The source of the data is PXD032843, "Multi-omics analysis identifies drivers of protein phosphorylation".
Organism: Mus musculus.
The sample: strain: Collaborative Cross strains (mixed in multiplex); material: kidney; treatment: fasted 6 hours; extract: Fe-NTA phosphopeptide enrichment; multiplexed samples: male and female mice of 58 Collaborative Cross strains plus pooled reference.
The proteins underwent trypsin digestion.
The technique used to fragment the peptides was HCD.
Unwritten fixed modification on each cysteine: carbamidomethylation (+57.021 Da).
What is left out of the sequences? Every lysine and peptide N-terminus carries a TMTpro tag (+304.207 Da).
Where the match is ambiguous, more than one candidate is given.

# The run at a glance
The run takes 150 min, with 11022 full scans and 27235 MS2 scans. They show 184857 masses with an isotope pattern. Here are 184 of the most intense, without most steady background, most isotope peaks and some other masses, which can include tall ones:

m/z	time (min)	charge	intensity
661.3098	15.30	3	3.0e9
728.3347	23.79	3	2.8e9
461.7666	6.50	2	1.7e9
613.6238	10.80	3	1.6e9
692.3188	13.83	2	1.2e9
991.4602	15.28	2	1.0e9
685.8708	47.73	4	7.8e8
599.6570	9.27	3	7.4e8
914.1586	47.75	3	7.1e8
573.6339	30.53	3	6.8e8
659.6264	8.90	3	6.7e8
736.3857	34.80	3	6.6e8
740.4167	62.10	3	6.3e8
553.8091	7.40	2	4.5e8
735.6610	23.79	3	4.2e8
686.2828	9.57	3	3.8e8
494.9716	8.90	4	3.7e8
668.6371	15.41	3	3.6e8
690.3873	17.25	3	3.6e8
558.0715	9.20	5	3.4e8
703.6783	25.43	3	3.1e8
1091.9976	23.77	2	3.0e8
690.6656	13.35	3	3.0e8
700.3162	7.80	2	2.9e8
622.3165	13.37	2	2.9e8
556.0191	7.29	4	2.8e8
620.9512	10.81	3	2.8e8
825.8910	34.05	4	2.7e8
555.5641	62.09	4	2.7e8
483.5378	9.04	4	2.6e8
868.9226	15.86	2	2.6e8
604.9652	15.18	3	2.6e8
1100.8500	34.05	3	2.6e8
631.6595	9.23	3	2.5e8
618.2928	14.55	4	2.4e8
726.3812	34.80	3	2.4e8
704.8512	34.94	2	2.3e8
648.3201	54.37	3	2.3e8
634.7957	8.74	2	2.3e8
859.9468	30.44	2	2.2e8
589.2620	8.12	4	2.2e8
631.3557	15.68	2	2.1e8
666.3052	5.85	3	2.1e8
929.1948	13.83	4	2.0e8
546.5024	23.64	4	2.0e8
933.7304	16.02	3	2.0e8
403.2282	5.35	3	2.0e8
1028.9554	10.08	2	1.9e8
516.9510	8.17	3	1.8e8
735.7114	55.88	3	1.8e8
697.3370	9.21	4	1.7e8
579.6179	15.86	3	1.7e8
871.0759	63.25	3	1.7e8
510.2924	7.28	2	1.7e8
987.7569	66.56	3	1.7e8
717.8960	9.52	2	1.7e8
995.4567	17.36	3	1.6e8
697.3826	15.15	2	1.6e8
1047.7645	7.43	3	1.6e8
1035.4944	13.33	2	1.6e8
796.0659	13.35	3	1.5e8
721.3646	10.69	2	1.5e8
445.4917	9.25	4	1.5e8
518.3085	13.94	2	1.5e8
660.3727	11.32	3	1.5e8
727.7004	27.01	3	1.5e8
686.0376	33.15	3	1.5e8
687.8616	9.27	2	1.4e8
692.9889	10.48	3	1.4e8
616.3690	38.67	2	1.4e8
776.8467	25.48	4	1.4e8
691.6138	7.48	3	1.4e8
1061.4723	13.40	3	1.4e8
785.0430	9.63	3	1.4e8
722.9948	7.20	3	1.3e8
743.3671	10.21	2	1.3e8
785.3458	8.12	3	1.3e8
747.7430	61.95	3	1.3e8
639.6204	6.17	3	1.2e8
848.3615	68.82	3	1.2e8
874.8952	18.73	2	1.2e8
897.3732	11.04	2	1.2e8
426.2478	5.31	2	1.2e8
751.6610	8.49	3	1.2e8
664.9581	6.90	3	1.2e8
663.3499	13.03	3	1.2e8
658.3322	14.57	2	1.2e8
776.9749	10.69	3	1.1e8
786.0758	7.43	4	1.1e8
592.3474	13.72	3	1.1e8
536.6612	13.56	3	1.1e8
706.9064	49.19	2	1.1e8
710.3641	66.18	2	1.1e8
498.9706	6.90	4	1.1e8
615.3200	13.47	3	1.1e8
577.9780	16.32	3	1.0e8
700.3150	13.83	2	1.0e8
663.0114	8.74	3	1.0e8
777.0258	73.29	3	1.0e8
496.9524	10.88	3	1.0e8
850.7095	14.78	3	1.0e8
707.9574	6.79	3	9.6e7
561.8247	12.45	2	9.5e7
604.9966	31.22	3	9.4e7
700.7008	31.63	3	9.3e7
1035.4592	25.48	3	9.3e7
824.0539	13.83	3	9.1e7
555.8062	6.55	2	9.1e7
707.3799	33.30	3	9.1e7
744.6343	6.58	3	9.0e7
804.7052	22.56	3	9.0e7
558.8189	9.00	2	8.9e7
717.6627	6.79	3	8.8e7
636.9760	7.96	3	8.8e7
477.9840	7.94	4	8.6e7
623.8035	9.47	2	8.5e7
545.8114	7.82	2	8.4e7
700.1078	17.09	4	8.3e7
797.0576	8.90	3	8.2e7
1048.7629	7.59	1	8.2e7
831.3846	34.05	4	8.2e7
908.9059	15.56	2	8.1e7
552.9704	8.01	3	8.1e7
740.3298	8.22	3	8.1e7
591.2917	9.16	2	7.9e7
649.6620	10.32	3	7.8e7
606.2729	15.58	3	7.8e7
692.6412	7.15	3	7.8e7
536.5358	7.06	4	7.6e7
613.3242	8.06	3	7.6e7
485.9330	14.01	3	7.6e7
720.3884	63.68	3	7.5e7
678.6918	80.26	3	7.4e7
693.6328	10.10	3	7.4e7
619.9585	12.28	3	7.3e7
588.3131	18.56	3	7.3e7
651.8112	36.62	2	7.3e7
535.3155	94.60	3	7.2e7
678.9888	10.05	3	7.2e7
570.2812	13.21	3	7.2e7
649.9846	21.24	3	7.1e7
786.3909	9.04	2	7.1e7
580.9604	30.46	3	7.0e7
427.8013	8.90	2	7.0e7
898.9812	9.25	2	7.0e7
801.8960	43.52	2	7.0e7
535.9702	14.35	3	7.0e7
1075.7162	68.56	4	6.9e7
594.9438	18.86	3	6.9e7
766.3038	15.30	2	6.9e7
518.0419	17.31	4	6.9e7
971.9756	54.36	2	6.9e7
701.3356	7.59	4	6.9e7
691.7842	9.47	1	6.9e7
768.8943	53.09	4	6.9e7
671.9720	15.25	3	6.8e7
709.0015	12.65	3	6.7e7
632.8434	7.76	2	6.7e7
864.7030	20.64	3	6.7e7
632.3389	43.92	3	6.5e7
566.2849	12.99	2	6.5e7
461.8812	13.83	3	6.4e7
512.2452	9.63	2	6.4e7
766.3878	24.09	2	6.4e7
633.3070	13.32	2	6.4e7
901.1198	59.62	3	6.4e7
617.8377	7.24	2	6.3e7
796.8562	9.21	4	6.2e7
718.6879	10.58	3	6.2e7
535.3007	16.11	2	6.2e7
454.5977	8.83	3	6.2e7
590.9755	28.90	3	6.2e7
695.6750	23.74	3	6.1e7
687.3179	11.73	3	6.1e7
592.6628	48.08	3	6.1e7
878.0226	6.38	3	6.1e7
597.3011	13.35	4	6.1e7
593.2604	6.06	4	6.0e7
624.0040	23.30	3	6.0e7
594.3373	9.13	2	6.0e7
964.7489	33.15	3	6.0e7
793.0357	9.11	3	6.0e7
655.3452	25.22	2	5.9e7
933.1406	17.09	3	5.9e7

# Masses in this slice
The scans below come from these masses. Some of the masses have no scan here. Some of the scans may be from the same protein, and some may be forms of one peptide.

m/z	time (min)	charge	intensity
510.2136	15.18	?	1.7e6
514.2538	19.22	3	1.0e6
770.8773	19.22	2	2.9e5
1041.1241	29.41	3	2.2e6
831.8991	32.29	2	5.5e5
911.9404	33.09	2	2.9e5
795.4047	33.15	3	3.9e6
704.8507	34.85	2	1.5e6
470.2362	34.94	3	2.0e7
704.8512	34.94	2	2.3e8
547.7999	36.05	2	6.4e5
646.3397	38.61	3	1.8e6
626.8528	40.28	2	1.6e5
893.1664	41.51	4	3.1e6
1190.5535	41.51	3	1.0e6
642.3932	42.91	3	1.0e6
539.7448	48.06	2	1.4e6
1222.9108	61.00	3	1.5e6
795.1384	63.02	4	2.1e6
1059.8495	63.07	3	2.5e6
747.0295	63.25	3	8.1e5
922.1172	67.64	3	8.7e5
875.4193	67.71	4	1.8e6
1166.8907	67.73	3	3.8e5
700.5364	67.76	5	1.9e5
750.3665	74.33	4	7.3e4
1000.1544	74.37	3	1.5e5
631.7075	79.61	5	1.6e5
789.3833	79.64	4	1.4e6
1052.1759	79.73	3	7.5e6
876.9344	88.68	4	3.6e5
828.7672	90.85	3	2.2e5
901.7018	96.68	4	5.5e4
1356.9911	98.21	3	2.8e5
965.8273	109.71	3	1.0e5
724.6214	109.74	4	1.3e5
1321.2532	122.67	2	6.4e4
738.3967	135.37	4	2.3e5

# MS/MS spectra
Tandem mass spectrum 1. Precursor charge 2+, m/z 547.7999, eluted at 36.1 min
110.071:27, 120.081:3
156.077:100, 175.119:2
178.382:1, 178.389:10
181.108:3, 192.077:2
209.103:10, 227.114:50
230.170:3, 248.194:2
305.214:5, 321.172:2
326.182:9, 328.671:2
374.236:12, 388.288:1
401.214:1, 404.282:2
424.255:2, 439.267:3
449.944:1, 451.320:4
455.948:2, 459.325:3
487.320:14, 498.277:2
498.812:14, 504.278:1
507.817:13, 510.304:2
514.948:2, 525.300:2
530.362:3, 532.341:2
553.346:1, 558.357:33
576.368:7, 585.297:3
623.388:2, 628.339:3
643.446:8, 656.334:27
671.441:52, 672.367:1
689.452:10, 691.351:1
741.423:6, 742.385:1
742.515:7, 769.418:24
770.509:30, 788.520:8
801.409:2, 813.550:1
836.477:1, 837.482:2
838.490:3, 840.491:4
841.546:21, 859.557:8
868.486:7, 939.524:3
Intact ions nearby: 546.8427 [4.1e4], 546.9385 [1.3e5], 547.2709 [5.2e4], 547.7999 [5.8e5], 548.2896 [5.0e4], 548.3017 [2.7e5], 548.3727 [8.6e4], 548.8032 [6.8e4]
Annotated peaks: 110.071 imm(H), 156.077 y(1), 209.103 y(2)-H2O, 227.114 y(2), 305.214 whole tag, 326.182 y(3), 439.267 y(4), 487.320 b(2)-H3PO4, 498.812 precursor-H3PO4 2+, 510.304 y(5), 558.357 b(3)-H3PO4, 585.297 b(2), 623.388 y(6), 628.339 a(3), 656.334 b(3), 671.441 b(4)-H3PO4, 741.423 a(4), 769.418 b(4), 770.509 b(5)-H3PO4, 840.491 a(5), 841.546 b(6)-H3PO4, 868.486 b(5), 939.524 b(6)
Ranking: {"S[Phospho]LALVAH": "99%"}
Protein: DmX-like protein 1 (Dmxl1, Q6PNC0)

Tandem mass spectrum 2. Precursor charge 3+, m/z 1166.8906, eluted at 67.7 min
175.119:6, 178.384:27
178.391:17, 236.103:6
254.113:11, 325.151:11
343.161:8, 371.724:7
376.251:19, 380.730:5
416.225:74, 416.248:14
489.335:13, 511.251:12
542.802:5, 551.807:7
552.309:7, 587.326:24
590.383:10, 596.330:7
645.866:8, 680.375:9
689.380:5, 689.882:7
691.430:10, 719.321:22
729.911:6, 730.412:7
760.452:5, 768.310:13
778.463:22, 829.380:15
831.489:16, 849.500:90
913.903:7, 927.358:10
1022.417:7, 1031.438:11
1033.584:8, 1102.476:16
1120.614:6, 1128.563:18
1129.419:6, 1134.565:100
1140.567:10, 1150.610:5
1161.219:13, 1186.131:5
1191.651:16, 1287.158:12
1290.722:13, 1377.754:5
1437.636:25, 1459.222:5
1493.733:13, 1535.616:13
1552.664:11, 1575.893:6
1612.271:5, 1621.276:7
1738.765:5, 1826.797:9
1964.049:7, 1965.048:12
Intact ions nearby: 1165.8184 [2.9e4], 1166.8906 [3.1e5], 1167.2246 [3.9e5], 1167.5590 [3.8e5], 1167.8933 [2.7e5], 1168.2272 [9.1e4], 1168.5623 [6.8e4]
Annotated peaks: 175.119 y(1), 343.161 int(SAPS), 376.251 b(1), 416.225 y(4), 489.335 b(2), 590.383 b(3), 691.430 b(4), 719.321 y(15)-H3PO4 2+, 760.452 b(5)-H2O, 768.310 y(15) 2+, 778.463 b(5), 829.380 y(9)-H3PO4, 831.489 b(6)-H2O, 849.500 b(6), 927.358 y(9), 1031.438 y(11)-H3PO4, 1033.584 b(8), 1102.476 y(12)-H3PO4, 1120.614 b(9), 1129.419 y(11), 1161.219 precursor-NH3 3+, 1191.651 b(10), 1290.722 b(11), 1377.754 b(12), 1437.636 y(15)-H3PO4, 1535.616 y(15), 1552.664 y(16)-H3PO4, 1575.893 b(14), 1738.765 y(18)-H3PO4, 1964.049 b(18), 1965.048 b(18) iso1
Ranking: {"ALTTSAPSSAVSVVSSVDPTHASDTGGES[Phospho]PGSR": "95%"}
Protein: Lipopolysaccharide-responsive and beige-like anchor protein (Lrba, Q9ESE1)

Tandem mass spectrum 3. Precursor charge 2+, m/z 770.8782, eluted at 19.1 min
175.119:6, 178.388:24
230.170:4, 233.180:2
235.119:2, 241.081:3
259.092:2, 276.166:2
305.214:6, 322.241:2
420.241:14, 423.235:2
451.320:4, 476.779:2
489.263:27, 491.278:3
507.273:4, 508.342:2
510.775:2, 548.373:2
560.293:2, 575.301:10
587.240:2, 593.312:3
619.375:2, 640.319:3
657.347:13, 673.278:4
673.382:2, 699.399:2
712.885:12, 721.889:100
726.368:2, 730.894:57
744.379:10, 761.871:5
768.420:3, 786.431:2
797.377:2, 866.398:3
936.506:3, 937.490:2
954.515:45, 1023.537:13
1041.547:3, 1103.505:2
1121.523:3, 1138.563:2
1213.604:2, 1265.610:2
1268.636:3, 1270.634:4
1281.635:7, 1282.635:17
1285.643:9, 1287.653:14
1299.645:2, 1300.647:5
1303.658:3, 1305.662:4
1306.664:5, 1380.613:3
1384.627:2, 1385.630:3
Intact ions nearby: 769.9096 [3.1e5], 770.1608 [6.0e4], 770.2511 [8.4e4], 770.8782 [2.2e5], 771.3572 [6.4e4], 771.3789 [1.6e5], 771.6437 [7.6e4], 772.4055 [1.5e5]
Annotated peaks: 175.119 y(1), 235.119 int(PH), 276.166 y(2), 305.214 whole tag, 420.241 b(1), 423.235 y(3), 489.263 b(2)-H3PO4, 510.775 b(7)-H3PO4 2+, 560.293 y(4), 587.240 b(2), 640.319 y(5)-NH3, 657.347 y(5), 699.399 b(4)-H3PO4, 721.889 precursor-H3PO4 2+, 726.368 y(6)-H2O, 744.379 y(6), 761.871 precursor-H2O 2+, 786.431 b(5)-H3PO4, 797.377 b(4), 866.398 b(5)-H2O, 936.506 y(8)-H2O, 937.490 y(8)-NH3, 954.515 y(8), 1023.537 y(9)-H3PO4, 1103.505 y(9)-H2O, 1121.523 y(9)
Ranking: {"DS[Phospho]PISPHFTR": "99%"}
Protein: Lipopolysaccharide-responsive and beige-like anchor protein (Lrba, Q9ESE1)

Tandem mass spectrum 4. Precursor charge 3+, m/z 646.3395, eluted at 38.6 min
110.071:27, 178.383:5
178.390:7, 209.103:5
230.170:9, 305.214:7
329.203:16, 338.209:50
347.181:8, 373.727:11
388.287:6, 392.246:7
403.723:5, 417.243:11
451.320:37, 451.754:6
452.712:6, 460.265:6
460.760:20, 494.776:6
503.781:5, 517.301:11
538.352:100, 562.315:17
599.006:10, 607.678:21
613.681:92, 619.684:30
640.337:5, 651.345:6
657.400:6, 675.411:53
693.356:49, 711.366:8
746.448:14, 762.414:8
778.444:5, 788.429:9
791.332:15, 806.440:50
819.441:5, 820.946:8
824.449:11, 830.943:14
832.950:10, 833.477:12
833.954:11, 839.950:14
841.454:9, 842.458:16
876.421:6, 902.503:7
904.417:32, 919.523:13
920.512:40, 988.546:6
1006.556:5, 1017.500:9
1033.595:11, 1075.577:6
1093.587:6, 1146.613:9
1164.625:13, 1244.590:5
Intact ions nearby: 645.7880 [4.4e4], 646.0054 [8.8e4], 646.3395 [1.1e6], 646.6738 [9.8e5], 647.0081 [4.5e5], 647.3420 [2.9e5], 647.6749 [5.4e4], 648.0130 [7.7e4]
Annotated peaks: 110.071 imm(H), 209.103 int(AH), 305.214 whole tag, 329.203 y(3)-H2O 2+, 338.209 y(3) 2+, 373.727 y(4) 2+, 392.246 b(1), 417.243 y(5) 2+, 451.320 y(1), 451.754 y(6)-H2O 2+, 460.760 y(6) 2+, 517.301 y(7) 2+, 538.352 y(2), 562.315 b(3)-H3PO4, 613.681 precursor-H3PO4 3+, 640.337 precursor-H2O 3+, 651.345 b(10)-H3PO4 2+, 657.400 y(3)-H2O, 675.411 y(3), 693.356 b(4)-H3PO4, 746.448 y(4), 791.332 b(4), 806.440 b(5)-H3PO4, 833.477 y(5), 876.421 a(5), 902.503 y(6)-H2O, 904.417 b(5), 919.523 b(6)-H3PO4, 920.512 y(6), 1006.556 b(7)-H3PO4, 1017.500 b(6), 1033.595 y(7), 1093.587 b(8)-H3PO4, 1164.625 b(9)-H3PO4, 1244.590 b(9)-H2O
Ranking: {"STS[Phospho]MLISSAHSK": "50%", "ST[Phospho]SMLISSAHSK": "30%", "S[Phospho]TSMLISSAHSK": "15%"}
Too few site-determining ions to place the modification firmly.
Protein: DmX-like protein 1 (Dmxl1, Q6PNC0)

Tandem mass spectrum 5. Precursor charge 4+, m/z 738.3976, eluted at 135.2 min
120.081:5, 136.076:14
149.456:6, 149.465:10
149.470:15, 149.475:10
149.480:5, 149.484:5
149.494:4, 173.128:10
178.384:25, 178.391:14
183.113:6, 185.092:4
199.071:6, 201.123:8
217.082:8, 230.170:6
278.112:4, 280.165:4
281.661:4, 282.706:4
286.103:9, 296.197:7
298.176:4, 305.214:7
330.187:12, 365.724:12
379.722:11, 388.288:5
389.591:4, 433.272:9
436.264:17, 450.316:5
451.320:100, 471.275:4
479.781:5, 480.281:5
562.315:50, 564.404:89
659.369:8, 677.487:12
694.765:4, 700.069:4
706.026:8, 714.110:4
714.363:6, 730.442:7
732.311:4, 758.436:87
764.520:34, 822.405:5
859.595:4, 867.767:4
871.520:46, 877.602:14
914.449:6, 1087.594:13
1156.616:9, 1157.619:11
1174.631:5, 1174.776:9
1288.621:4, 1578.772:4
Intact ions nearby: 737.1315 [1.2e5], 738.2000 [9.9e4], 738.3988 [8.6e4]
Annotated peaks: 136.076 imm(Y), 173.128 int(IS-CO), 183.113 int(IS-H2O), 185.092 int(PS), 199.071 int(SE-H2O), 201.123 int(IS), 217.082 int(SE), 278.112 int(YN), 280.165 int(PSI-H2O), 282.706 y(2) 2+, 298.176 int(PSI), 305.214 whole tag, 433.272 b(1), 451.320 y(1), 562.315 b(2), 564.404 y(2), 659.369 b(3), 677.487 y(3), 730.442 a(4), 758.436 b(4), 764.520 y(4), 859.595 y(5)-H2O, 871.520 b(5), 877.602 y(5), 1087.594 b(7), 1156.616 b(8)-H2O, 1157.619 b(8)-H2O iso1, 1174.631 b(8), 1174.776 y(8), 1578.772 b(12)-NH3
Ranking: {"QEPVISESYNGST[Phospho]PSILSLIK": "65%", "QEPVISESYNGS[Phospho]TPSILSLIK": "25%"}
Too few site-determining ions to place the modification firmly.
Protein: DmX-like protein 1 (Dmxl1, Q6PNC0)

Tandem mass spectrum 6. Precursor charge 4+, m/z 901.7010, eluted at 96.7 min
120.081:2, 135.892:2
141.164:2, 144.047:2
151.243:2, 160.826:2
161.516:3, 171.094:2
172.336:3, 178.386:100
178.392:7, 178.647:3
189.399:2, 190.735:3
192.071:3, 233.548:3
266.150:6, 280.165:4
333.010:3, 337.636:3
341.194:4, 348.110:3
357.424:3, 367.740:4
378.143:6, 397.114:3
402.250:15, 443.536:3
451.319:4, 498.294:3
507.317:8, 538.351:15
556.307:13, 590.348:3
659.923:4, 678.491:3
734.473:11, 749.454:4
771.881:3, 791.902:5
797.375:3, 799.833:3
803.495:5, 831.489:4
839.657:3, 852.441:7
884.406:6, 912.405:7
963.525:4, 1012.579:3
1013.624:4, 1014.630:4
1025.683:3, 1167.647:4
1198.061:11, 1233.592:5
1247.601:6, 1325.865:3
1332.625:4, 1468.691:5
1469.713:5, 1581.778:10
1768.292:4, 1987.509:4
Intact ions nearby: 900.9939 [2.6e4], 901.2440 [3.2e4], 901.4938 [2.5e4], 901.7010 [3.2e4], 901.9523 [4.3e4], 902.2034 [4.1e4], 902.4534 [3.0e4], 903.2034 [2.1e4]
Annotated peaks: 120.081 imm(F), 367.740 y(4) 2+, 378.143 int(PLS[Phospho]), 402.250 y(5)-H3PO4 2+, 451.319 y(1), 507.317 y(7)-H3PO4 2+, 538.351 y(2), 556.307 y(7) 2+, 590.348 b(3), 734.473 y(4), 803.495 y(5)-H3PO4, 852.441 b(5), 1013.624 y(7)-H3PO4, 1014.630 y(7)-H3PO4 iso1, 1468.691 b(11), 1469.713 b(11) iso1, 1581.778 b(12)
Ranking: {"GDIFDGTSFSHLPPSSSDGQGVPLS[Phospho]PVSK": "90%"}
Protein: Zinc finger homeobox protein 3 (Zfhx3, Q61329)

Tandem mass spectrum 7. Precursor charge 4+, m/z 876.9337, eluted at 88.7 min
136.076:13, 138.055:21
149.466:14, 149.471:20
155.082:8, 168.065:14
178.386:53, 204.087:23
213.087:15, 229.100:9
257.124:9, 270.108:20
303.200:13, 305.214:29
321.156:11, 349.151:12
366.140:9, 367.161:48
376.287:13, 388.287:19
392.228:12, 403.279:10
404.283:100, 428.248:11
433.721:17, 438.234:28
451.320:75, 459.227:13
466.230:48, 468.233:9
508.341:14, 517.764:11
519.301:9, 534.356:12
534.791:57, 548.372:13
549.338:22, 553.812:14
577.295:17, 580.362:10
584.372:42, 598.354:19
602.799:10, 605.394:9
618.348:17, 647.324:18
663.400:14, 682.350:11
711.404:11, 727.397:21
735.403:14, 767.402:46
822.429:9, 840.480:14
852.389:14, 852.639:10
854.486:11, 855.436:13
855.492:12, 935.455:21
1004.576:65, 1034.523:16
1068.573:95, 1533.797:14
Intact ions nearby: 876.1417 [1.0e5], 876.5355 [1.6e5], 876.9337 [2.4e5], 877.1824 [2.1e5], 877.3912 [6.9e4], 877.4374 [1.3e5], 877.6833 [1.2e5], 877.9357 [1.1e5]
Annotated peaks: 155.082 int(PG), 213.087 int(PD), 229.100 int(PM), 257.124 int(QQ), 270.108 int(GPD), 305.214 whole tag, 367.161 int(PGPD), 376.287 a(1), 404.283 b(1), 451.320 y(1), 466.230 int(PGPDV), 534.356 y(2)-CH4SO, 534.791 y(6) 2+, 584.372 b(3)-H3PO4, 598.354 y(2), 663.400 y(3)-CH4SO, 682.350 b(3), 727.397 y(3), 735.403 y(11)-CH4SO 2+, 767.402 y(11) 2+, 822.429 y(12)-H2O 2+, 840.480 y(4), 855.492 b(6)-H3PO4, 935.455 b(6)-H2O, 1004.576 y(6)-CH4SO, 1034.523 b(7)-H2O, 1068.573 y(6), 1533.797 y(11)
Ranking: {"VPT[Phospho]PSSVTSAETSSQQPGPDVPMLEM[Oxidation]K": "90%"}
Protein: Histone lysine acetyltransferase CREBBP (Crebbp, P45481)

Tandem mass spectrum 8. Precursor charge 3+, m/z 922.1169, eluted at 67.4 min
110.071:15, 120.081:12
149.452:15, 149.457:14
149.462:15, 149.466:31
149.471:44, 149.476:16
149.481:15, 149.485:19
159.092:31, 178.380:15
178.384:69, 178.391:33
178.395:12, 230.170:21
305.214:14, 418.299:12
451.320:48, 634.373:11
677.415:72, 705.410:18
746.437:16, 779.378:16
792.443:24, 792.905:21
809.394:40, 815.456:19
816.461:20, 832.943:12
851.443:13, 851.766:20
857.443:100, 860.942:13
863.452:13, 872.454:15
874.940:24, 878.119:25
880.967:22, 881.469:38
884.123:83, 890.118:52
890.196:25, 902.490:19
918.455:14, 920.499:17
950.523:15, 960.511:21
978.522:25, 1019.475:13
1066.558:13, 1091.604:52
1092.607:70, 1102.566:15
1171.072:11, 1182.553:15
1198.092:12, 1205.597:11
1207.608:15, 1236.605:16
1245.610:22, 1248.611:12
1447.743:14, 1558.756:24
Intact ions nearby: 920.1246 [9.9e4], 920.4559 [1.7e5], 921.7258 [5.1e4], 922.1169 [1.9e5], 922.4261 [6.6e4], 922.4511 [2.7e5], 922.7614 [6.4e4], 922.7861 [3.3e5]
Annotated peaks: 110.071 imm(H), 159.092 imm(W), 305.214 whole tag, 418.299 b(1), 451.320 y(1), 634.373 b(3), 677.415 y(3), 705.410 b(4), 746.437 y(4)-H3PO4, 792.443 b(5), 920.499 y(6)-H3PO4, 950.523 a(6), 960.511 b(6)-H2O, 978.522 b(6), 1091.604 b(7), 1092.607 b(7) iso1
Ranking: {"ISEASWLPEEHYSSS[Phospho]PEK": "60%", "ISEASWLPEEHYS[Phospho]SSPEK": "35%", "ISEASWLPEEHYSS[Phospho]SPEK": "5%"}
Too few site-determining ions to place the modification firmly.
Protein: DmX-like protein 1 (Dmxl1, Q6PNC0)

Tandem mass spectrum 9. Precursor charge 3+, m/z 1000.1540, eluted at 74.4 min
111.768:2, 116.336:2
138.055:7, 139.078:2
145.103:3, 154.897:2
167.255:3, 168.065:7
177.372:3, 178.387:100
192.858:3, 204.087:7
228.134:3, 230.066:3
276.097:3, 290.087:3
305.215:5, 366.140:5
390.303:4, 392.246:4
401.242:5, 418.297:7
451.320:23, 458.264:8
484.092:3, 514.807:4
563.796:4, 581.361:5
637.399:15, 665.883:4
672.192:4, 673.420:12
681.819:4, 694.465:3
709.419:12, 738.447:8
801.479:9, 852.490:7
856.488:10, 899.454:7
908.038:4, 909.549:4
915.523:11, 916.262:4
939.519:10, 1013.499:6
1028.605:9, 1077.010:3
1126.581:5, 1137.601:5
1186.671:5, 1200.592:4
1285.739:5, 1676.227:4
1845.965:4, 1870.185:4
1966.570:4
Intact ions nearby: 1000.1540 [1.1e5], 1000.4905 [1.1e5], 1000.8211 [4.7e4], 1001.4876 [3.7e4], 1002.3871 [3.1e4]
Annotated peaks: 305.215 whole tag, 392.246 b(1), 451.320 y(1), 637.399 y(2), 673.420 b(4)-H3PO4, 738.447 y(3), 801.479 b(5)-H3PO4, 852.490 y(4), 899.454 b(5), 915.523 b(6)-H3PO4, 939.519 y(5), 1013.499 b(6), 1028.605 b(7)-H3PO4, 1126.581 b(7), 1186.671 b(9)-H3PO4, 1200.592 y(7), 1285.739 b(10)-H3PO4
Ranking: {"SVS[Phospho]IQNITGVGNDENM[Oxidation]SNTWK": "95%"}
Protein: A-kinase anchor protein 13 (Akap13, E9Q394)

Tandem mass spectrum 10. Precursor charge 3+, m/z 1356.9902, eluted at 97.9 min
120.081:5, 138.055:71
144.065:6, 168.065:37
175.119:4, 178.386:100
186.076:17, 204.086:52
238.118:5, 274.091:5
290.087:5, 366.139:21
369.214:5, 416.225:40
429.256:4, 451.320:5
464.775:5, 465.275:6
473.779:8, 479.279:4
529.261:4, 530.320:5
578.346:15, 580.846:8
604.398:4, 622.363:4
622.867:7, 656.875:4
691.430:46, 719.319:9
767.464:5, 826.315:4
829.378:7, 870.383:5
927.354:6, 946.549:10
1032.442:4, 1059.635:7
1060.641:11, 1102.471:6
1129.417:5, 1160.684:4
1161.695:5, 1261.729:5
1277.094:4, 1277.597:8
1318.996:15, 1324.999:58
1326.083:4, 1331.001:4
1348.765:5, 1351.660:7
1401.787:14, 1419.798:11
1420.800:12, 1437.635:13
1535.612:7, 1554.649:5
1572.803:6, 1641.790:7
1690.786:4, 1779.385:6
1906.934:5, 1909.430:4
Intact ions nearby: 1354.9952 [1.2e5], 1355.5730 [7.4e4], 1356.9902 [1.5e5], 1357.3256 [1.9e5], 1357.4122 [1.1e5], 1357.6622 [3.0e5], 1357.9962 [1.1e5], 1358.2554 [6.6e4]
Relative to scan 2, the neutral mass is about 570.30 Da heavier. Shared peaks include scan 2's y(1), y(4), y(9), y(11) and y(15). Shifted by that mass: that scan's b(1) to 946.549 (b(7) here), b(2) to 1059.635 (b(8) here), b(3) to 1160.684 (b(9) here), b(4) to 1261.729 (b(10) here), b(5) to 1348.765 (b(11) here).
Annotated peaks: 175.119 y(1), 369.214 int(LPSA), 416.225 y(4), 479.279 b(2), 529.261 int(PSSAVS), 578.346 b(3), 691.430 b(4), 719.319 y(15)-H3PO4 2+, 826.315 y(8), 829.378 y(9)-H3PO4, 927.354 y(9), 946.549 b(7), 1059.635 b(8), 1102.471 y(12)-H3PO4, 1129.417 y(11), 1160.684 b(9), 1161.695 b(9) iso1, 1261.729 b(10), 1348.765 b(11), 1401.787 b(12)-H2O, 1419.798 b(12), 1420.800 b(12) iso1, 1437.635 y(15)-H3PO4, 1535.612 y(15)
Ranking: {"SSVLPSALTTSAPSSAVSVVSSVDPTHASDTGGES[Phospho]PGSR": "90%"}
Protein: Lipopolysaccharide-responsive and beige-like anchor protein (Lrba, Q9ESE1)

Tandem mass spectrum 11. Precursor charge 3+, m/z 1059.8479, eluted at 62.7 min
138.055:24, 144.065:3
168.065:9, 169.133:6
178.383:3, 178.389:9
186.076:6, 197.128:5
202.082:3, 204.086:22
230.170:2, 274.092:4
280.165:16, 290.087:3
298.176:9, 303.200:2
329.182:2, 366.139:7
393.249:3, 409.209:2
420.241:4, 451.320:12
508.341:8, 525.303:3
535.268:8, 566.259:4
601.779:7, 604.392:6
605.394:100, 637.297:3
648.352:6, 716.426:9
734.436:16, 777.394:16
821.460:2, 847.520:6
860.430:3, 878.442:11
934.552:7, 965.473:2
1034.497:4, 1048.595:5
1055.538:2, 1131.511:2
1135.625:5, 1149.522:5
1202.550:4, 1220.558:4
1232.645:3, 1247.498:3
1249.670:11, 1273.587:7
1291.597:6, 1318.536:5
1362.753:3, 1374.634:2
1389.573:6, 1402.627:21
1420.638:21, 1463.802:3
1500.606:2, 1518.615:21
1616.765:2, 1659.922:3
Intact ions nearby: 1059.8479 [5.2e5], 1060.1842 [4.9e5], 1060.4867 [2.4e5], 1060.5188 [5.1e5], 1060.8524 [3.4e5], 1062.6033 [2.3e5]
Annotated peaks: 169.133 int(PV-CO), 197.128 int(PV), 202.082 int(NS), 280.165 int(PVT-H2O), 298.176 int(PVT), 303.200 y(3) 2+, 329.182 int(TIN), 420.241 b(1), 451.320 y(1), 508.341 y(2), 525.303 int(PVTIN), 535.268 b(2), 605.394 y(3), 648.352 b(3), 716.426 y(4)-H2O, 734.436 y(4), 777.394 b(4), 821.460 y(13)-H2O 2+, 847.520 y(5), 860.430 b(5)-H2O, 878.442 b(5), 934.552 y(6), 965.473 b(6), 1034.497 b(7)-H3PO4, 1048.595 y(7), 1135.625 y(8), 1149.522 b(8)-H3PO4, 1220.558 b(9)-H3PO4, 1232.645 y(9)-NH3, 1247.498 b(8), 1249.670 y(9), 1291.597 b(10)-H3PO4, 1318.536 b(9), 1362.753 y(10), 1389.573 b(10), 1420.638 b(11)-H3PO4, 1463.802 y(11), 1500.606 b(11)-H2O, 1518.615 b(11), 1616.765 b(13)-H3PO4, 1659.922 y(13)
Ranking: {"DDLETSS[Phospho]DAAEPVTINSNSLEPGK": "85%", "DDLETS[Phospho]SDAAEPVTINSNSLEPGK": "10%"}
Too few site-determining ions to place the modification firmly.
Protein: Lipopolysaccharide-responsive and beige-like anchor protein (Lrba, Q9ESE1)

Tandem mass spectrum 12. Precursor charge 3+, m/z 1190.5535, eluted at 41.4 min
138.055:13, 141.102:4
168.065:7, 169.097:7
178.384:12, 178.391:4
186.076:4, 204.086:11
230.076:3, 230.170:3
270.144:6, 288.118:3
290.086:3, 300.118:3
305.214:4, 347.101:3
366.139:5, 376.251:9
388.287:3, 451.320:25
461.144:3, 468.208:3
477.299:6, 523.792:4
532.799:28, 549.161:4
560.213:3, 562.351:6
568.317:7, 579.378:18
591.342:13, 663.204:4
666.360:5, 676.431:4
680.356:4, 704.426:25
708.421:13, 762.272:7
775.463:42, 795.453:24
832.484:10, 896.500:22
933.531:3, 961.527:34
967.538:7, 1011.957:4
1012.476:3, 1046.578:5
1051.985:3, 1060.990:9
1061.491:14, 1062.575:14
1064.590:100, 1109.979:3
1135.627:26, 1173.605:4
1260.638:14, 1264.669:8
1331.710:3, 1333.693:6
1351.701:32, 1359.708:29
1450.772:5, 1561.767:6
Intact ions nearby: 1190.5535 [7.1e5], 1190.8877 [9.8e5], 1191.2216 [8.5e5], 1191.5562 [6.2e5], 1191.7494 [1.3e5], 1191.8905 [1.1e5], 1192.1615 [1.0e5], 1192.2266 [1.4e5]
Annotated peaks: 141.102 int(AP-CO), 169.097 int(AP), 230.076 int(DN), 270.144 int(PAT), 288.118 int(GET), 305.214 whole tag, 347.101 int(DCA), 376.251 b(1), 451.320 y(1), 461.144 int(CADN), 477.299 b(2), 523.792 y(7)-H2O 2+, 532.799 y(7) 2+, 562.351 y(2)-NH3, 568.317 y(8) 2+, 579.378 y(2), 591.342 b(3), 676.431 a(4), 704.426 b(4), 708.421 y(3), 775.463 b(5), 795.453 y(4), 832.484 b(6), 896.500 y(5), 933.531 a(7), 961.527 b(7), 967.538 y(6), 1046.578 y(7)-H2O, 1062.575 b(8), 1064.590 y(7), 1135.627 y(8), 1173.605 b(9)-H2O, 1260.638 b(10)-H3PO4, 1264.669 y(9), 1333.693 y(10)-H2O, 1351.701 y(10), 1359.708 b(11)-H3PO4, 1450.772 y(11), 1561.767 b(13)-H3PO4
Ranking: {"ATNLAGETES[Phospho]VSDCADNVSEAPATSEQK": "95%"}
Protein: Lipopolysaccharide-responsive and beige-like anchor protein (Lrba, Q9ESE1)

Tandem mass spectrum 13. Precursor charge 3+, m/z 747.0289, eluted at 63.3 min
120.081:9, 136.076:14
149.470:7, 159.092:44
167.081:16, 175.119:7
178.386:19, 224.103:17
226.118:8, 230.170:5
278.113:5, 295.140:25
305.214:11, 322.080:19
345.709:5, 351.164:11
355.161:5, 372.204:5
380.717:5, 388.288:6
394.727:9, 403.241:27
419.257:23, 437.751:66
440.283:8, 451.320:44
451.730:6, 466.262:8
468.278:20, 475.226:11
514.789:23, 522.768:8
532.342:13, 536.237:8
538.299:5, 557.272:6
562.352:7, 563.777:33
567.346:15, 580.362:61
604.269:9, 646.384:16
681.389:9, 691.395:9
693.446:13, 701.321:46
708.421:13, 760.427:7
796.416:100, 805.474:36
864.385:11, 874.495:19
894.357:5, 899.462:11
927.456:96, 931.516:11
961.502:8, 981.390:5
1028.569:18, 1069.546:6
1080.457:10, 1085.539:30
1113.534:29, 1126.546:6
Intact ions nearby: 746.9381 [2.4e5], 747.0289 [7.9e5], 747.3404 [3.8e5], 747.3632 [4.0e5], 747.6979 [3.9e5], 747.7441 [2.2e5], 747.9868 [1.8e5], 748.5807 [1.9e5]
Annotated peaks: 136.076 imm(Y), 159.092 imm(W), 226.118 int(PQ), 305.214 whole tag, 322.080 int(PGS[Phospho]), 345.709 y(3)-H2O 2+, 355.161 int(PQE), 394.727 y(4)-NH3 2+, 403.241 y(4) 2+, 437.751 y(5)-H3PO4 2+, 440.283 a(1), 451.320 y(1), 466.262 y(6)-H3PO4 2+, 468.278 b(1), 514.789 y(7)-H3PO4 2+, 562.352 y(2)-H2O, 563.777 y(7) 2+, 567.346 b(2), 580.362 y(2), 681.389 b(3), 691.395 y(3)-NH3, 708.421 y(3), 796.416 b(4), 805.474 y(4), 874.495 y(5)-H3PO4, 899.462 a(5), 927.456 b(5), 931.516 y(6)-H3PO4, 1028.569 y(7)-H3PO4, 1085.539 a(6), 1113.534 b(6), 1126.546 y(7)
Ranking: {"YVNDMWPGS[Phospho]PQEK": "99%"}
Protein: Arginine/serine-rich protein 1 (Rsrp1, Q3UC65)

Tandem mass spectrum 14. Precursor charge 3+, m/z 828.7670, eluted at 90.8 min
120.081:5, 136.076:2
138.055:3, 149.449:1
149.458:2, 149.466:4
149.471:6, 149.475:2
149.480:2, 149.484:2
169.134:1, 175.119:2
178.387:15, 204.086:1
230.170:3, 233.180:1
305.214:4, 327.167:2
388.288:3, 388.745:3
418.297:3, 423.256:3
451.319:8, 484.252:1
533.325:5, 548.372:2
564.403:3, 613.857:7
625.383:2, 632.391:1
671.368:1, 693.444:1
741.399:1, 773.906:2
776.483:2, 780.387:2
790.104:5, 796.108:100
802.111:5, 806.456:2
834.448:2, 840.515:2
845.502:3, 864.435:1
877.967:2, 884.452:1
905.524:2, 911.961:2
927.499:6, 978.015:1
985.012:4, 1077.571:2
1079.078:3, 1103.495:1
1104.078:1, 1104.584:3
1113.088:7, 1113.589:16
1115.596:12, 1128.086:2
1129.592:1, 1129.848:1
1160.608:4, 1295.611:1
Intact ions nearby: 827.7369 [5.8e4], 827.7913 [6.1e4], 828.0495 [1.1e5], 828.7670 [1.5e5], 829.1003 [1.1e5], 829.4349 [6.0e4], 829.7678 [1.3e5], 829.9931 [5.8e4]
Annotated peaks: 120.081 imm(F), 305.214 whole tag, 418.297 b(1), 451.319 y(1), 533.325 b(2), 564.403 y(2), 613.857 y(7) 2+, 632.391 b(3), 671.368 y(8) 2+, 693.444 y(3), 741.399 y(10)-H3PO4 2+, 773.906 b(12)-H3PO4 2+, 796.108 precursor-H3PO4 3+, 806.456 b(5), 834.448 y(12)-H3PO4 2+, 840.515 y(4), 877.967 y(13)-H3PO4 2+, 905.524 b(6), 911.961 b(14)-H3PO4 2+, 927.499 y(14)-H3PO4 2+, 985.012 y(15)-H3PO4 2+, 1160.608 b(9)-H3PO4
Ranking: {"LDVSSVAS[Phospho]DTERFELK": "98%"}
Protein: Lipopolysaccharide-responsive and beige-like anchor protein (Lrba, Q9ESE1)

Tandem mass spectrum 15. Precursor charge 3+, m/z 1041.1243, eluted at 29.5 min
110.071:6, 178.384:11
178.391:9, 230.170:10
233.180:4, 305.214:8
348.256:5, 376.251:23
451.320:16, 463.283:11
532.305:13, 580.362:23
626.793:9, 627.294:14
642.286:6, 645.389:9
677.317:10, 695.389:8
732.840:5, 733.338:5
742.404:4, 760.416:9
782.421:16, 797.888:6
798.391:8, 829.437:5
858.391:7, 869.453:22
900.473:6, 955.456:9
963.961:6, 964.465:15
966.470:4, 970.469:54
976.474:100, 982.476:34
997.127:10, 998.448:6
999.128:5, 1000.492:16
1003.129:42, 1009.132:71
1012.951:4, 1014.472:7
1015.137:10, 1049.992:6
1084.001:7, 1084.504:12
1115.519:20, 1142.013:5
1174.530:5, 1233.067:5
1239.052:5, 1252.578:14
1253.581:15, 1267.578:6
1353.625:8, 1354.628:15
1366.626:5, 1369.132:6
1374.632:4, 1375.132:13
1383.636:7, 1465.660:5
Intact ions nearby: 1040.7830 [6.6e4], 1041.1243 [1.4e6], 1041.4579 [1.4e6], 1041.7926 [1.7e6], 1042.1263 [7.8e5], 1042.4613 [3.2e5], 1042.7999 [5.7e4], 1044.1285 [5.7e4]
Annotated peaks: 110.071 imm(H), 305.214 whole tag, 348.256 a(1), 376.251 b(1), 451.320 y(1), 463.283 b(2), 532.305 b(3)-H3PO4, 580.362 y(2), 626.793 y(8) 2+, 627.294 y(8) 2+ iso1, 645.389 b(4)-H3PO4, 677.317 y(9) 2+, 695.389 y(3), 760.416 b(5)-H3PO4, 782.421 y(4), 797.888 y(11) 2+, 798.391 y(11) 2+ iso1, 858.391 b(5), 869.453 y(5), 982.476 y(6)-H2O, 998.448 b(7)-H3PO4, 1000.492 y(6), 1115.519 y(7), 1252.578 y(8), 1253.581 y(8) iso1, 1353.625 y(9)
Ranking: {"ASS[Phospho]IDS[Phospho]ASNTELQTHDMSSDEK": "70%", "ASS[Phospho]IDSAS[Phospho]NTELQTHDMSSDEK": "15%", "ASS[Phospho]IDSASNT[Phospho]ELQTHDMSSDEK": "5%"}
Too few site-determining ions to place the modification firmly.
Protein: Lipopolysaccharide-responsive and beige-like anchor protein (Lrba, Q9ESE1)

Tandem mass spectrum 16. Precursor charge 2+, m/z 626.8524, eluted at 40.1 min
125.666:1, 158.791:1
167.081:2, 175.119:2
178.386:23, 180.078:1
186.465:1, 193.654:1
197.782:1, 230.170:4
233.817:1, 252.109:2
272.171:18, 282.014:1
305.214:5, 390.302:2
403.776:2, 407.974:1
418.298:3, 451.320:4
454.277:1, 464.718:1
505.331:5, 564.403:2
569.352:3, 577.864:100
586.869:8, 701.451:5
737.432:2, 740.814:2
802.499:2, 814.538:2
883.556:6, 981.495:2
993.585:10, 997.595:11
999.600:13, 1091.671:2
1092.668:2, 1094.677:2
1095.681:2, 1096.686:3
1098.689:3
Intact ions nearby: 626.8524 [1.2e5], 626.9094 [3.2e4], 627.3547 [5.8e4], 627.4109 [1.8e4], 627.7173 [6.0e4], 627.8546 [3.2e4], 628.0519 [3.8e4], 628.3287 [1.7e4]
Annotated peaks: 175.119 y(1), 272.171 y(2), 305.214 whole tag, 390.302 a(1), 418.298 b(1), 454.277 y(4)-H3PO4, 505.331 b(2), 577.864 precursor-H3PO4 2+, 701.451 b(4), 737.432 y(7)-H3PO4, 814.538 b(5), 883.556 b(6)-H3PO4
Ranking: {"LSPVIS[Phospho]PR": "99%"}
Protein: Phosphodiesterase (Pde4d, F6QFD1)

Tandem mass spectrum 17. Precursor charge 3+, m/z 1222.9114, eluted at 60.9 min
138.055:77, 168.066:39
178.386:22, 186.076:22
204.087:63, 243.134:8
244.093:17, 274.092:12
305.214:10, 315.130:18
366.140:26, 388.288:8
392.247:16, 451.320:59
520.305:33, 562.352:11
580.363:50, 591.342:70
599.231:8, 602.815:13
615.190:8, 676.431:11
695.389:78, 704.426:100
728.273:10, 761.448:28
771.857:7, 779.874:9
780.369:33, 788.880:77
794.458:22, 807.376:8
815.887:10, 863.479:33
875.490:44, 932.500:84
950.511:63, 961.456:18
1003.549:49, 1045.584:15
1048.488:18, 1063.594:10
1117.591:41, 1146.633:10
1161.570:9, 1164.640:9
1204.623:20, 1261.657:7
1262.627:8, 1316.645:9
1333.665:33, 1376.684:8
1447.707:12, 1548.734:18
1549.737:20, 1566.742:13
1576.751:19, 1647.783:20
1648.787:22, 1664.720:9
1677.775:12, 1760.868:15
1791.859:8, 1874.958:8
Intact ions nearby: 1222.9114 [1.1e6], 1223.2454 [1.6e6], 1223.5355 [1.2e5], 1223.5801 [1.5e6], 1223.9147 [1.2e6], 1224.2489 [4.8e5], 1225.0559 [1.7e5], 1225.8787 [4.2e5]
Annotated peaks: 243.134 int(LE), 244.093 int(EN), 305.214 whole tag, 315.130 int(NEA), 392.247 b(1), 451.320 y(1), 520.305 b(2), 562.352 y(2)-H2O, 580.363 y(2), 591.342 b(3), 676.431 a(4), 695.389 y(3), 704.426 b(4), 761.448 b(5), 794.458 y(4), 863.479 y(5)-H3PO4, 875.490 b(6), 950.511 y(6)-H3PO4, 961.456 y(5), 1003.549 b(7), 1048.488 y(6), 1063.594 y(7)-H3PO4, 1117.591 b(8), 1161.570 y(7), 1164.640 y(8)-H3PO4, 1204.623 b(9), 1262.627 y(8), 1316.645 b(10)-NH3, 1333.665 b(10), 1447.707 b(11), 1566.742 y(12)-H3PO4, 1576.751 b(12), 1647.783 b(13), 1648.787 b(13) iso1, 1664.720 y(12), 1760.868 b(14)
Ranking: {"SQALGNQNSENEALLEGDDDTLSS[Phospho]VDEK": "98%"}
Protein: Lipopolysaccharide-responsive and beige-like anchor protein (Lrba, Q9ESE1)

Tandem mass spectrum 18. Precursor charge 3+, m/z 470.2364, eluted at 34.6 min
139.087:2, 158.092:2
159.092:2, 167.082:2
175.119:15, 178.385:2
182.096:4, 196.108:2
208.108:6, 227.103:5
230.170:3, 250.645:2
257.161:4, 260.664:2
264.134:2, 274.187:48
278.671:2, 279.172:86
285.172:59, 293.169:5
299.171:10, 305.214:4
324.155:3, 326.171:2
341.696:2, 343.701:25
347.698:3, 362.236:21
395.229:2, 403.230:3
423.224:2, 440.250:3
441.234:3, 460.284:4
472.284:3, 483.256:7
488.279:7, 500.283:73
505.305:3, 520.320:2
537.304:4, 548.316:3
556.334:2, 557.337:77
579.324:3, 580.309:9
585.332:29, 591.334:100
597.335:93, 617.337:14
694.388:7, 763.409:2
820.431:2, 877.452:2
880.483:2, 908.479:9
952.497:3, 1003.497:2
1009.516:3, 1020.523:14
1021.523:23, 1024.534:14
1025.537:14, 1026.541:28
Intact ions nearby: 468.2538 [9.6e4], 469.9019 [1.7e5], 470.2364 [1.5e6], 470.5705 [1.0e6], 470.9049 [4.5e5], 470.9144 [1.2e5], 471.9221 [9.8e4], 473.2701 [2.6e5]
Annotated peaks: 158.092 y(1)-NH3, 159.092 imm(W), 175.119 y(1), 250.645 y(4) 2+, 257.161 y(2)-NH3, 274.187 y(2), 299.171 y(5) 2+, 305.214 whole tag, 324.155 int(PPE), 326.171 int(PEV), 347.698 y(6) 2+, 362.236 b(1), 403.230 y(3), 423.224 int(PPEV), 483.256 y(4)-NH3, 500.283 y(4), 520.320 a(2), 548.316 b(2), 579.324 y(5)-H2O, 580.309 y(5)-NH3, 597.335 y(5), 617.337 b(3)-H3PO4, 694.388 y(6), 763.409 y(7)-H3PO4
Ranking: {"GWS[Phospho]PPPEVR": "99%"}
Protein: Acetyl-coenzyme A synthetase, cytoplasmic (Acss2, Q9QXG4)

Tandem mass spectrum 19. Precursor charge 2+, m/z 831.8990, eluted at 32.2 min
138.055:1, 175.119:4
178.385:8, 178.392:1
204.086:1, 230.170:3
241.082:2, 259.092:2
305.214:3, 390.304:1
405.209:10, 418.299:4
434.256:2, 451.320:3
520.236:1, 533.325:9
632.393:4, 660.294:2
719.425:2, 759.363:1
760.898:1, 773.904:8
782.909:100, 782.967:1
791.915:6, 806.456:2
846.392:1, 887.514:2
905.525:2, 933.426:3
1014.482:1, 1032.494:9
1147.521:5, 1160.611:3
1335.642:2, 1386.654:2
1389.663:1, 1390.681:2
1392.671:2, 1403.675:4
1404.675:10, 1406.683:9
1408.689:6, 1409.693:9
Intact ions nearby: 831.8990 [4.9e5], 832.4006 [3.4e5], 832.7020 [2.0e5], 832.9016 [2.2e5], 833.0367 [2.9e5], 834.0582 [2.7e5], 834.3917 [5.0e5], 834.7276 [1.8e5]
Against scan 14, the neutral mass is about 821.50 Da lighter. Recurring here: scan 14's b(1), b(2), b(3), b(5) and b(6).
Annotated peaks: 175.119 y(1), 305.214 whole tag, 390.304 a(1), 405.209 y(3), 418.299 b(1), 520.236 y(4), 533.325 b(2), 632.393 b(3), 660.294 y(6)-H3PO4, 719.425 b(4), 759.363 y(7)-H3PO4, 782.909 precursor-H3PO4 2+, 806.456 b(5), 846.392 y(8)-H3PO4, 887.514 b(6)-H2O, 905.525 b(6), 933.426 y(9)-H3PO4, 1032.494 y(10)-H3PO4, 1147.521 y(11)-H3PO4, 1160.611 b(9)-H3PO4
Ranking: {"LDVSSVAS[Phospho]DTER": "99%"}
Protein: Lipopolysaccharide-responsive and beige-like anchor protein (Lrba, Q9ESE1)

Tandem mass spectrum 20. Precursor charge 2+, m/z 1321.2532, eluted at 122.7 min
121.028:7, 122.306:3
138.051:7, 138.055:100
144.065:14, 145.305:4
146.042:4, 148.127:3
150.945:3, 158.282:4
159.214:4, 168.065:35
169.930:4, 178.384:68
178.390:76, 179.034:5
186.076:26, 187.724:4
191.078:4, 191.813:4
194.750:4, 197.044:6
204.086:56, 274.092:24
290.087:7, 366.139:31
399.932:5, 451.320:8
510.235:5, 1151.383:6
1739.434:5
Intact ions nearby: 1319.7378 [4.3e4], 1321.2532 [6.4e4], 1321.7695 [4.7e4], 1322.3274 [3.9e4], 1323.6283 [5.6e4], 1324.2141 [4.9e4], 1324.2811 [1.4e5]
Annotated peaks: none
Ranking: unknown

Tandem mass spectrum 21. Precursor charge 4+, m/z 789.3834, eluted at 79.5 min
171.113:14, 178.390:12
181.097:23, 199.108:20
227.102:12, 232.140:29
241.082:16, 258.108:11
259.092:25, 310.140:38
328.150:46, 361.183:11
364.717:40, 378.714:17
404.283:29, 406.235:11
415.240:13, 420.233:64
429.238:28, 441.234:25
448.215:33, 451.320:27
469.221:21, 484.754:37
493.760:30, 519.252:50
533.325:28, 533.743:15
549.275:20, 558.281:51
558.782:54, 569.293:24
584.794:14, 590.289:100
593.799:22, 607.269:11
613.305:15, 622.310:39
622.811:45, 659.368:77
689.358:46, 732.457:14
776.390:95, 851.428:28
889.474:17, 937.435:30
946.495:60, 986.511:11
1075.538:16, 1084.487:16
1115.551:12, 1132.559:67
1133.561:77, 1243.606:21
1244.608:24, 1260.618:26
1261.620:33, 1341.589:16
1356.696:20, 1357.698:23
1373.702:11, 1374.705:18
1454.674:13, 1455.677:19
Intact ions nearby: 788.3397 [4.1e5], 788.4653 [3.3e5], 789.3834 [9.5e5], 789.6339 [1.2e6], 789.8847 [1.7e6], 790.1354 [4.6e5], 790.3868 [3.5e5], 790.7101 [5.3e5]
Annotated peaks: 171.113 int(GL), 181.097 y(3) 2+, 199.108 int(PT), 232.140 y(2), 241.082 int(EE-H2O), 258.108 int(EAG), 259.092 int(EE), 310.140 int(PTE-H2O), 328.150 int(PTE), 361.183 y(3), 404.283 b(1), 441.234 int(LPTE), 448.215 y(4), 519.252 y(5), 533.325 b(2), 569.293 int(PTELQ), 590.289 y(6), 659.368 b(4)-H3PO4, 689.358 y(7), 776.390 y(8), 889.474 y(9), 937.435 b(6)-H2O, 946.495 y(10), 986.511 b(7)-H3PO4, 1075.538 y(11), 1084.487 b(7), 1115.551 b(8)-H3PO4, 1132.559 y(12), 1133.561 y(12) iso1, 1243.606 b(10)-H3PO4, 1244.608 b(10)-H3PO4 iso1, 1260.618 y(13), 1261.620 y(13) iso1, 1341.589 b(10), 1356.696 b(11)-H3PO4, 1357.698 b(11)-H3PO4 iso1, 1373.702 y(14), 1454.674 b(11), 1455.677 b(11) iso1
Ranking: {"VEGS[Phospho]PTEEAGLPTELQGEGLSVAASEGR": "99%"}
Protein: a variant or close relative of Lipopolysaccharide-responsive and beige-like anchor protein (Lrba, Q9ESE1)

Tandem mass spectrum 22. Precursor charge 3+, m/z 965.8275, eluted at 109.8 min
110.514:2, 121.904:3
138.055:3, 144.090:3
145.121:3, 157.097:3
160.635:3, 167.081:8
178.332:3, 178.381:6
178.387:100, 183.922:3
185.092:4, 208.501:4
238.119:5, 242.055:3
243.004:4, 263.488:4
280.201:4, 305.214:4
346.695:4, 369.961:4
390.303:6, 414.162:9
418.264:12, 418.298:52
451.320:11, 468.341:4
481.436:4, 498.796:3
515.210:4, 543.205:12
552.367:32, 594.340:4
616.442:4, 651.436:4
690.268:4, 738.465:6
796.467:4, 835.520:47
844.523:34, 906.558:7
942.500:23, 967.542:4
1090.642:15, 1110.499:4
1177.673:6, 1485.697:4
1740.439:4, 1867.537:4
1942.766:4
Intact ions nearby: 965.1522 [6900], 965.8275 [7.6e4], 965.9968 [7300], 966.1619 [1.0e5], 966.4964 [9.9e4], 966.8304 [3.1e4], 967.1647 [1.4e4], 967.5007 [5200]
Annotated peaks: 157.097 int(SP-CO), 167.081 int(SP-H2O), 185.092 int(SP), 305.214 whole tag, 390.303 a(1), 414.162 int(PNSD), 418.264 y(5) 2+, 418.298 b(1), 451.320 y(1), 543.205 int(PNSDE), 552.367 y(2), 651.436 y(3), 690.268 int(PNSDEF), 738.465 y(4), 835.520 y(5), 844.523 b(5)-H3PO4, 906.558 y(6), 942.500 b(5), 1090.642 y(8), 1177.673 y(9)
Ranking: {"IPS[Phospho]FLPNSDEFSSPSAPSVTK": "99%"}
Protein: A-kinase anchor protein 13 (Akap13, E9Q394)

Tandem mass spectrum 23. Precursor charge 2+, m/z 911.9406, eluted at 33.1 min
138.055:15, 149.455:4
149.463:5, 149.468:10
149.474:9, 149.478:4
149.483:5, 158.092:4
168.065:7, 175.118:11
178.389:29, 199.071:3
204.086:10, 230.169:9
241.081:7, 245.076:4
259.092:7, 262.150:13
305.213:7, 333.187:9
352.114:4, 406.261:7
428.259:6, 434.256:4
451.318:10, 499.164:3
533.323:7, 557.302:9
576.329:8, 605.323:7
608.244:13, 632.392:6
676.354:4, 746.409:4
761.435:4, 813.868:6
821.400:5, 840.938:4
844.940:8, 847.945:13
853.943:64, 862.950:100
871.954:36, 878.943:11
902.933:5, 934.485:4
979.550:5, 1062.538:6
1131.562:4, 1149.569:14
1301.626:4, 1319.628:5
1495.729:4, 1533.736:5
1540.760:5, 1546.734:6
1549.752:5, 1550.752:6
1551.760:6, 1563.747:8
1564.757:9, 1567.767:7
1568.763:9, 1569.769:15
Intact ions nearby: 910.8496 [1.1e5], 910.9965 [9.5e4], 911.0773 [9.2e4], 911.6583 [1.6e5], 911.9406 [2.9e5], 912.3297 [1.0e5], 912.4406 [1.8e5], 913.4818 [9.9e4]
Annotated peaks: 158.092 y(1)-NH3, 175.118 y(1), 262.150 y(2), 305.213 whole tag, 406.261 b(1), 576.329 b(3)-H3PO4, 605.323 y(5), 821.400 y(7), 862.950 precursor-H3PO4 2+, 902.933 precursor-H2O 2+, 934.485 y(8), 1062.538 y(10), 1131.562 y(11)-H2O, 1149.569 y(11), 1319.628 y(13)-H3PO4
Ranking: {"TS[Phospho]TSGAISELTESR": "45%", "TST[Phospho]SGAISELTESR": "45%"}
Too few site-determining ions to place the modification firmly.
Protein: Cytospin-B (Specc1, Q5SXY1)

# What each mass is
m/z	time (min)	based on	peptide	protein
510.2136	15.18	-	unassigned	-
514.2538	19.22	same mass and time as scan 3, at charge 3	DS[Phospho]PISPHFTR	Lrba
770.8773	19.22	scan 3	DS[Phospho]PISPHFTR	Lrba
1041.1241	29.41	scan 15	ASS[Phospho]IDS[Phospho]ASNTELQTHDMSSDEK (site uncertain)	Lrba
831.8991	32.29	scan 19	LDVSSVAS[Phospho]DTER	Lrba
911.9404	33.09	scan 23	TS[Phospho]TSGAISELTESR (site uncertain)	Specc1
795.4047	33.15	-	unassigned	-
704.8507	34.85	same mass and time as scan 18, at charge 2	GWS[Phospho]PPPEVR	Acss2
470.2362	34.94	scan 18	GWS[Phospho]PPPEVR	Acss2
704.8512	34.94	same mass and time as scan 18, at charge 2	GWS[Phospho]PPPEVR	Acss2
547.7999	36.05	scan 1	S[Phospho]LALVAH	Dmxl1
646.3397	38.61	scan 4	STS[Phospho]MLISSAHSK (site uncertain)	Dmxl1
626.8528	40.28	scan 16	LSPVIS[Phospho]PR	Pde4d
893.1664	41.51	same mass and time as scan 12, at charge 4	ATNLAGETES[Phospho]VSDCADNVSEAPATSEQK	Lrba
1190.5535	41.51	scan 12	ATNLAGETES[Phospho]VSDCADNVSEAPATSEQK	Lrba
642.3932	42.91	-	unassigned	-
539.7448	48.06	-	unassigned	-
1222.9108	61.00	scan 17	SQALGNQNSENEALLEGDDDTLSS[Phospho]VDEK	Lrba
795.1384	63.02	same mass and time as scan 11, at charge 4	DDLETSS[Phospho]DAAEPVTINSNSLEPGK (site uncertain)	Lrba
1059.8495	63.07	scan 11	DDLETSS[Phospho]DAAEPVTINSNSLEPGK (site uncertain)	Lrba
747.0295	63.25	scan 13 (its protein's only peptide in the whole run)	YVNDMWPGS[Phospho]PQEK	Rsrp1 (rests on one peptide)
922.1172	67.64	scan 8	ISEASWLPEEHYSSS[Phospho]PEK (site uncertain)	Dmxl1
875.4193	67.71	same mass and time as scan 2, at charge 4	ALTTSAPSSAVSVVSSVDPTHASDTGGES[Phospho]PGSR	Lrba
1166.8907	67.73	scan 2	ALTTSAPSSAVSVVSSVDPTHASDTGGES[Phospho]PGSR	Lrba
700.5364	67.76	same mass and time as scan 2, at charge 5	ALTTSAPSSAVSVVSSVDPTHASDTGGES[Phospho]PGSR	Lrba
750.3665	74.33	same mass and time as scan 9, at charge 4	SVS[Phospho]IQNITGVGNDENM[Oxidation]SNTWK	Akap13
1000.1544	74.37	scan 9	SVS[Phospho]IQNITGVGNDENM[Oxidation]SNTWK	Akap13
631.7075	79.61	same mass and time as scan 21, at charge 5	VEGS[Phospho]PTEEAGLPTELQGEGLSVAASEGR	a variant or close relative of Lrba
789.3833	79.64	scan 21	VEGS[Phospho]PTEEAGLPTELQGEGLSVAASEGR	a variant or close relative of Lrba
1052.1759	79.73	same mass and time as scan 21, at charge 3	VEGS[Phospho]PTEEAGLPTELQGEGLSVAASEGR	a variant or close relative of Lrba
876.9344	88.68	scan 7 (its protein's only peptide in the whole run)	VPT[Phospho]PSSVTSAETSSQQPGPDVPMLEM[Oxidation]K	Crebbp (rests on one peptide)
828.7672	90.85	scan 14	LDVSSVAS[Phospho]DTERFELK	Lrba
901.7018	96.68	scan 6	GDIFDGTSFSHLPPSSSDGQGVPLS[Phospho]PVSK	Zfhx3
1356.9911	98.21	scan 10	SSVLPSALTTSAPSSAVSVVSSVDPTHASDTGGES[Phospho]PGSR	Lrba
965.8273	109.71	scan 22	IPS[Phospho]FLPNSDEFSSPSAPSVTK	Akap13
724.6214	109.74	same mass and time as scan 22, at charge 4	IPS[Phospho]FLPNSDEFSSPSAPSVTK	Akap13
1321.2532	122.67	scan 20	unassigned	-
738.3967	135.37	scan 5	QEPVISESYNGST[Phospho]PSILSLIK (site uncertain)	Dmxl1

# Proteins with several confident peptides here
- Scans 1, 4, 5 and 8: 4 peptides of DmX-like protein 1 (Dmxl1, Q6PNC0). These scans cover residues 322-328, 570-581, 902-919 and 1244-1264 of its 3013 residues.
- Scans 2, 3, 10, 11, 12, 14, 15, 17, 19 and 21: 10 peptides of Lipopolysaccharide-responsive and beige-like anchor protein (Lrba, Q9ESE1) or of its close relatives.
- Scans 9 and 22: 2 peptides of A-kinase anchor protein 13 (Akap13, E9Q394). These scans cover residues 1867-1887 and 2661-2681 of its 2776 residues.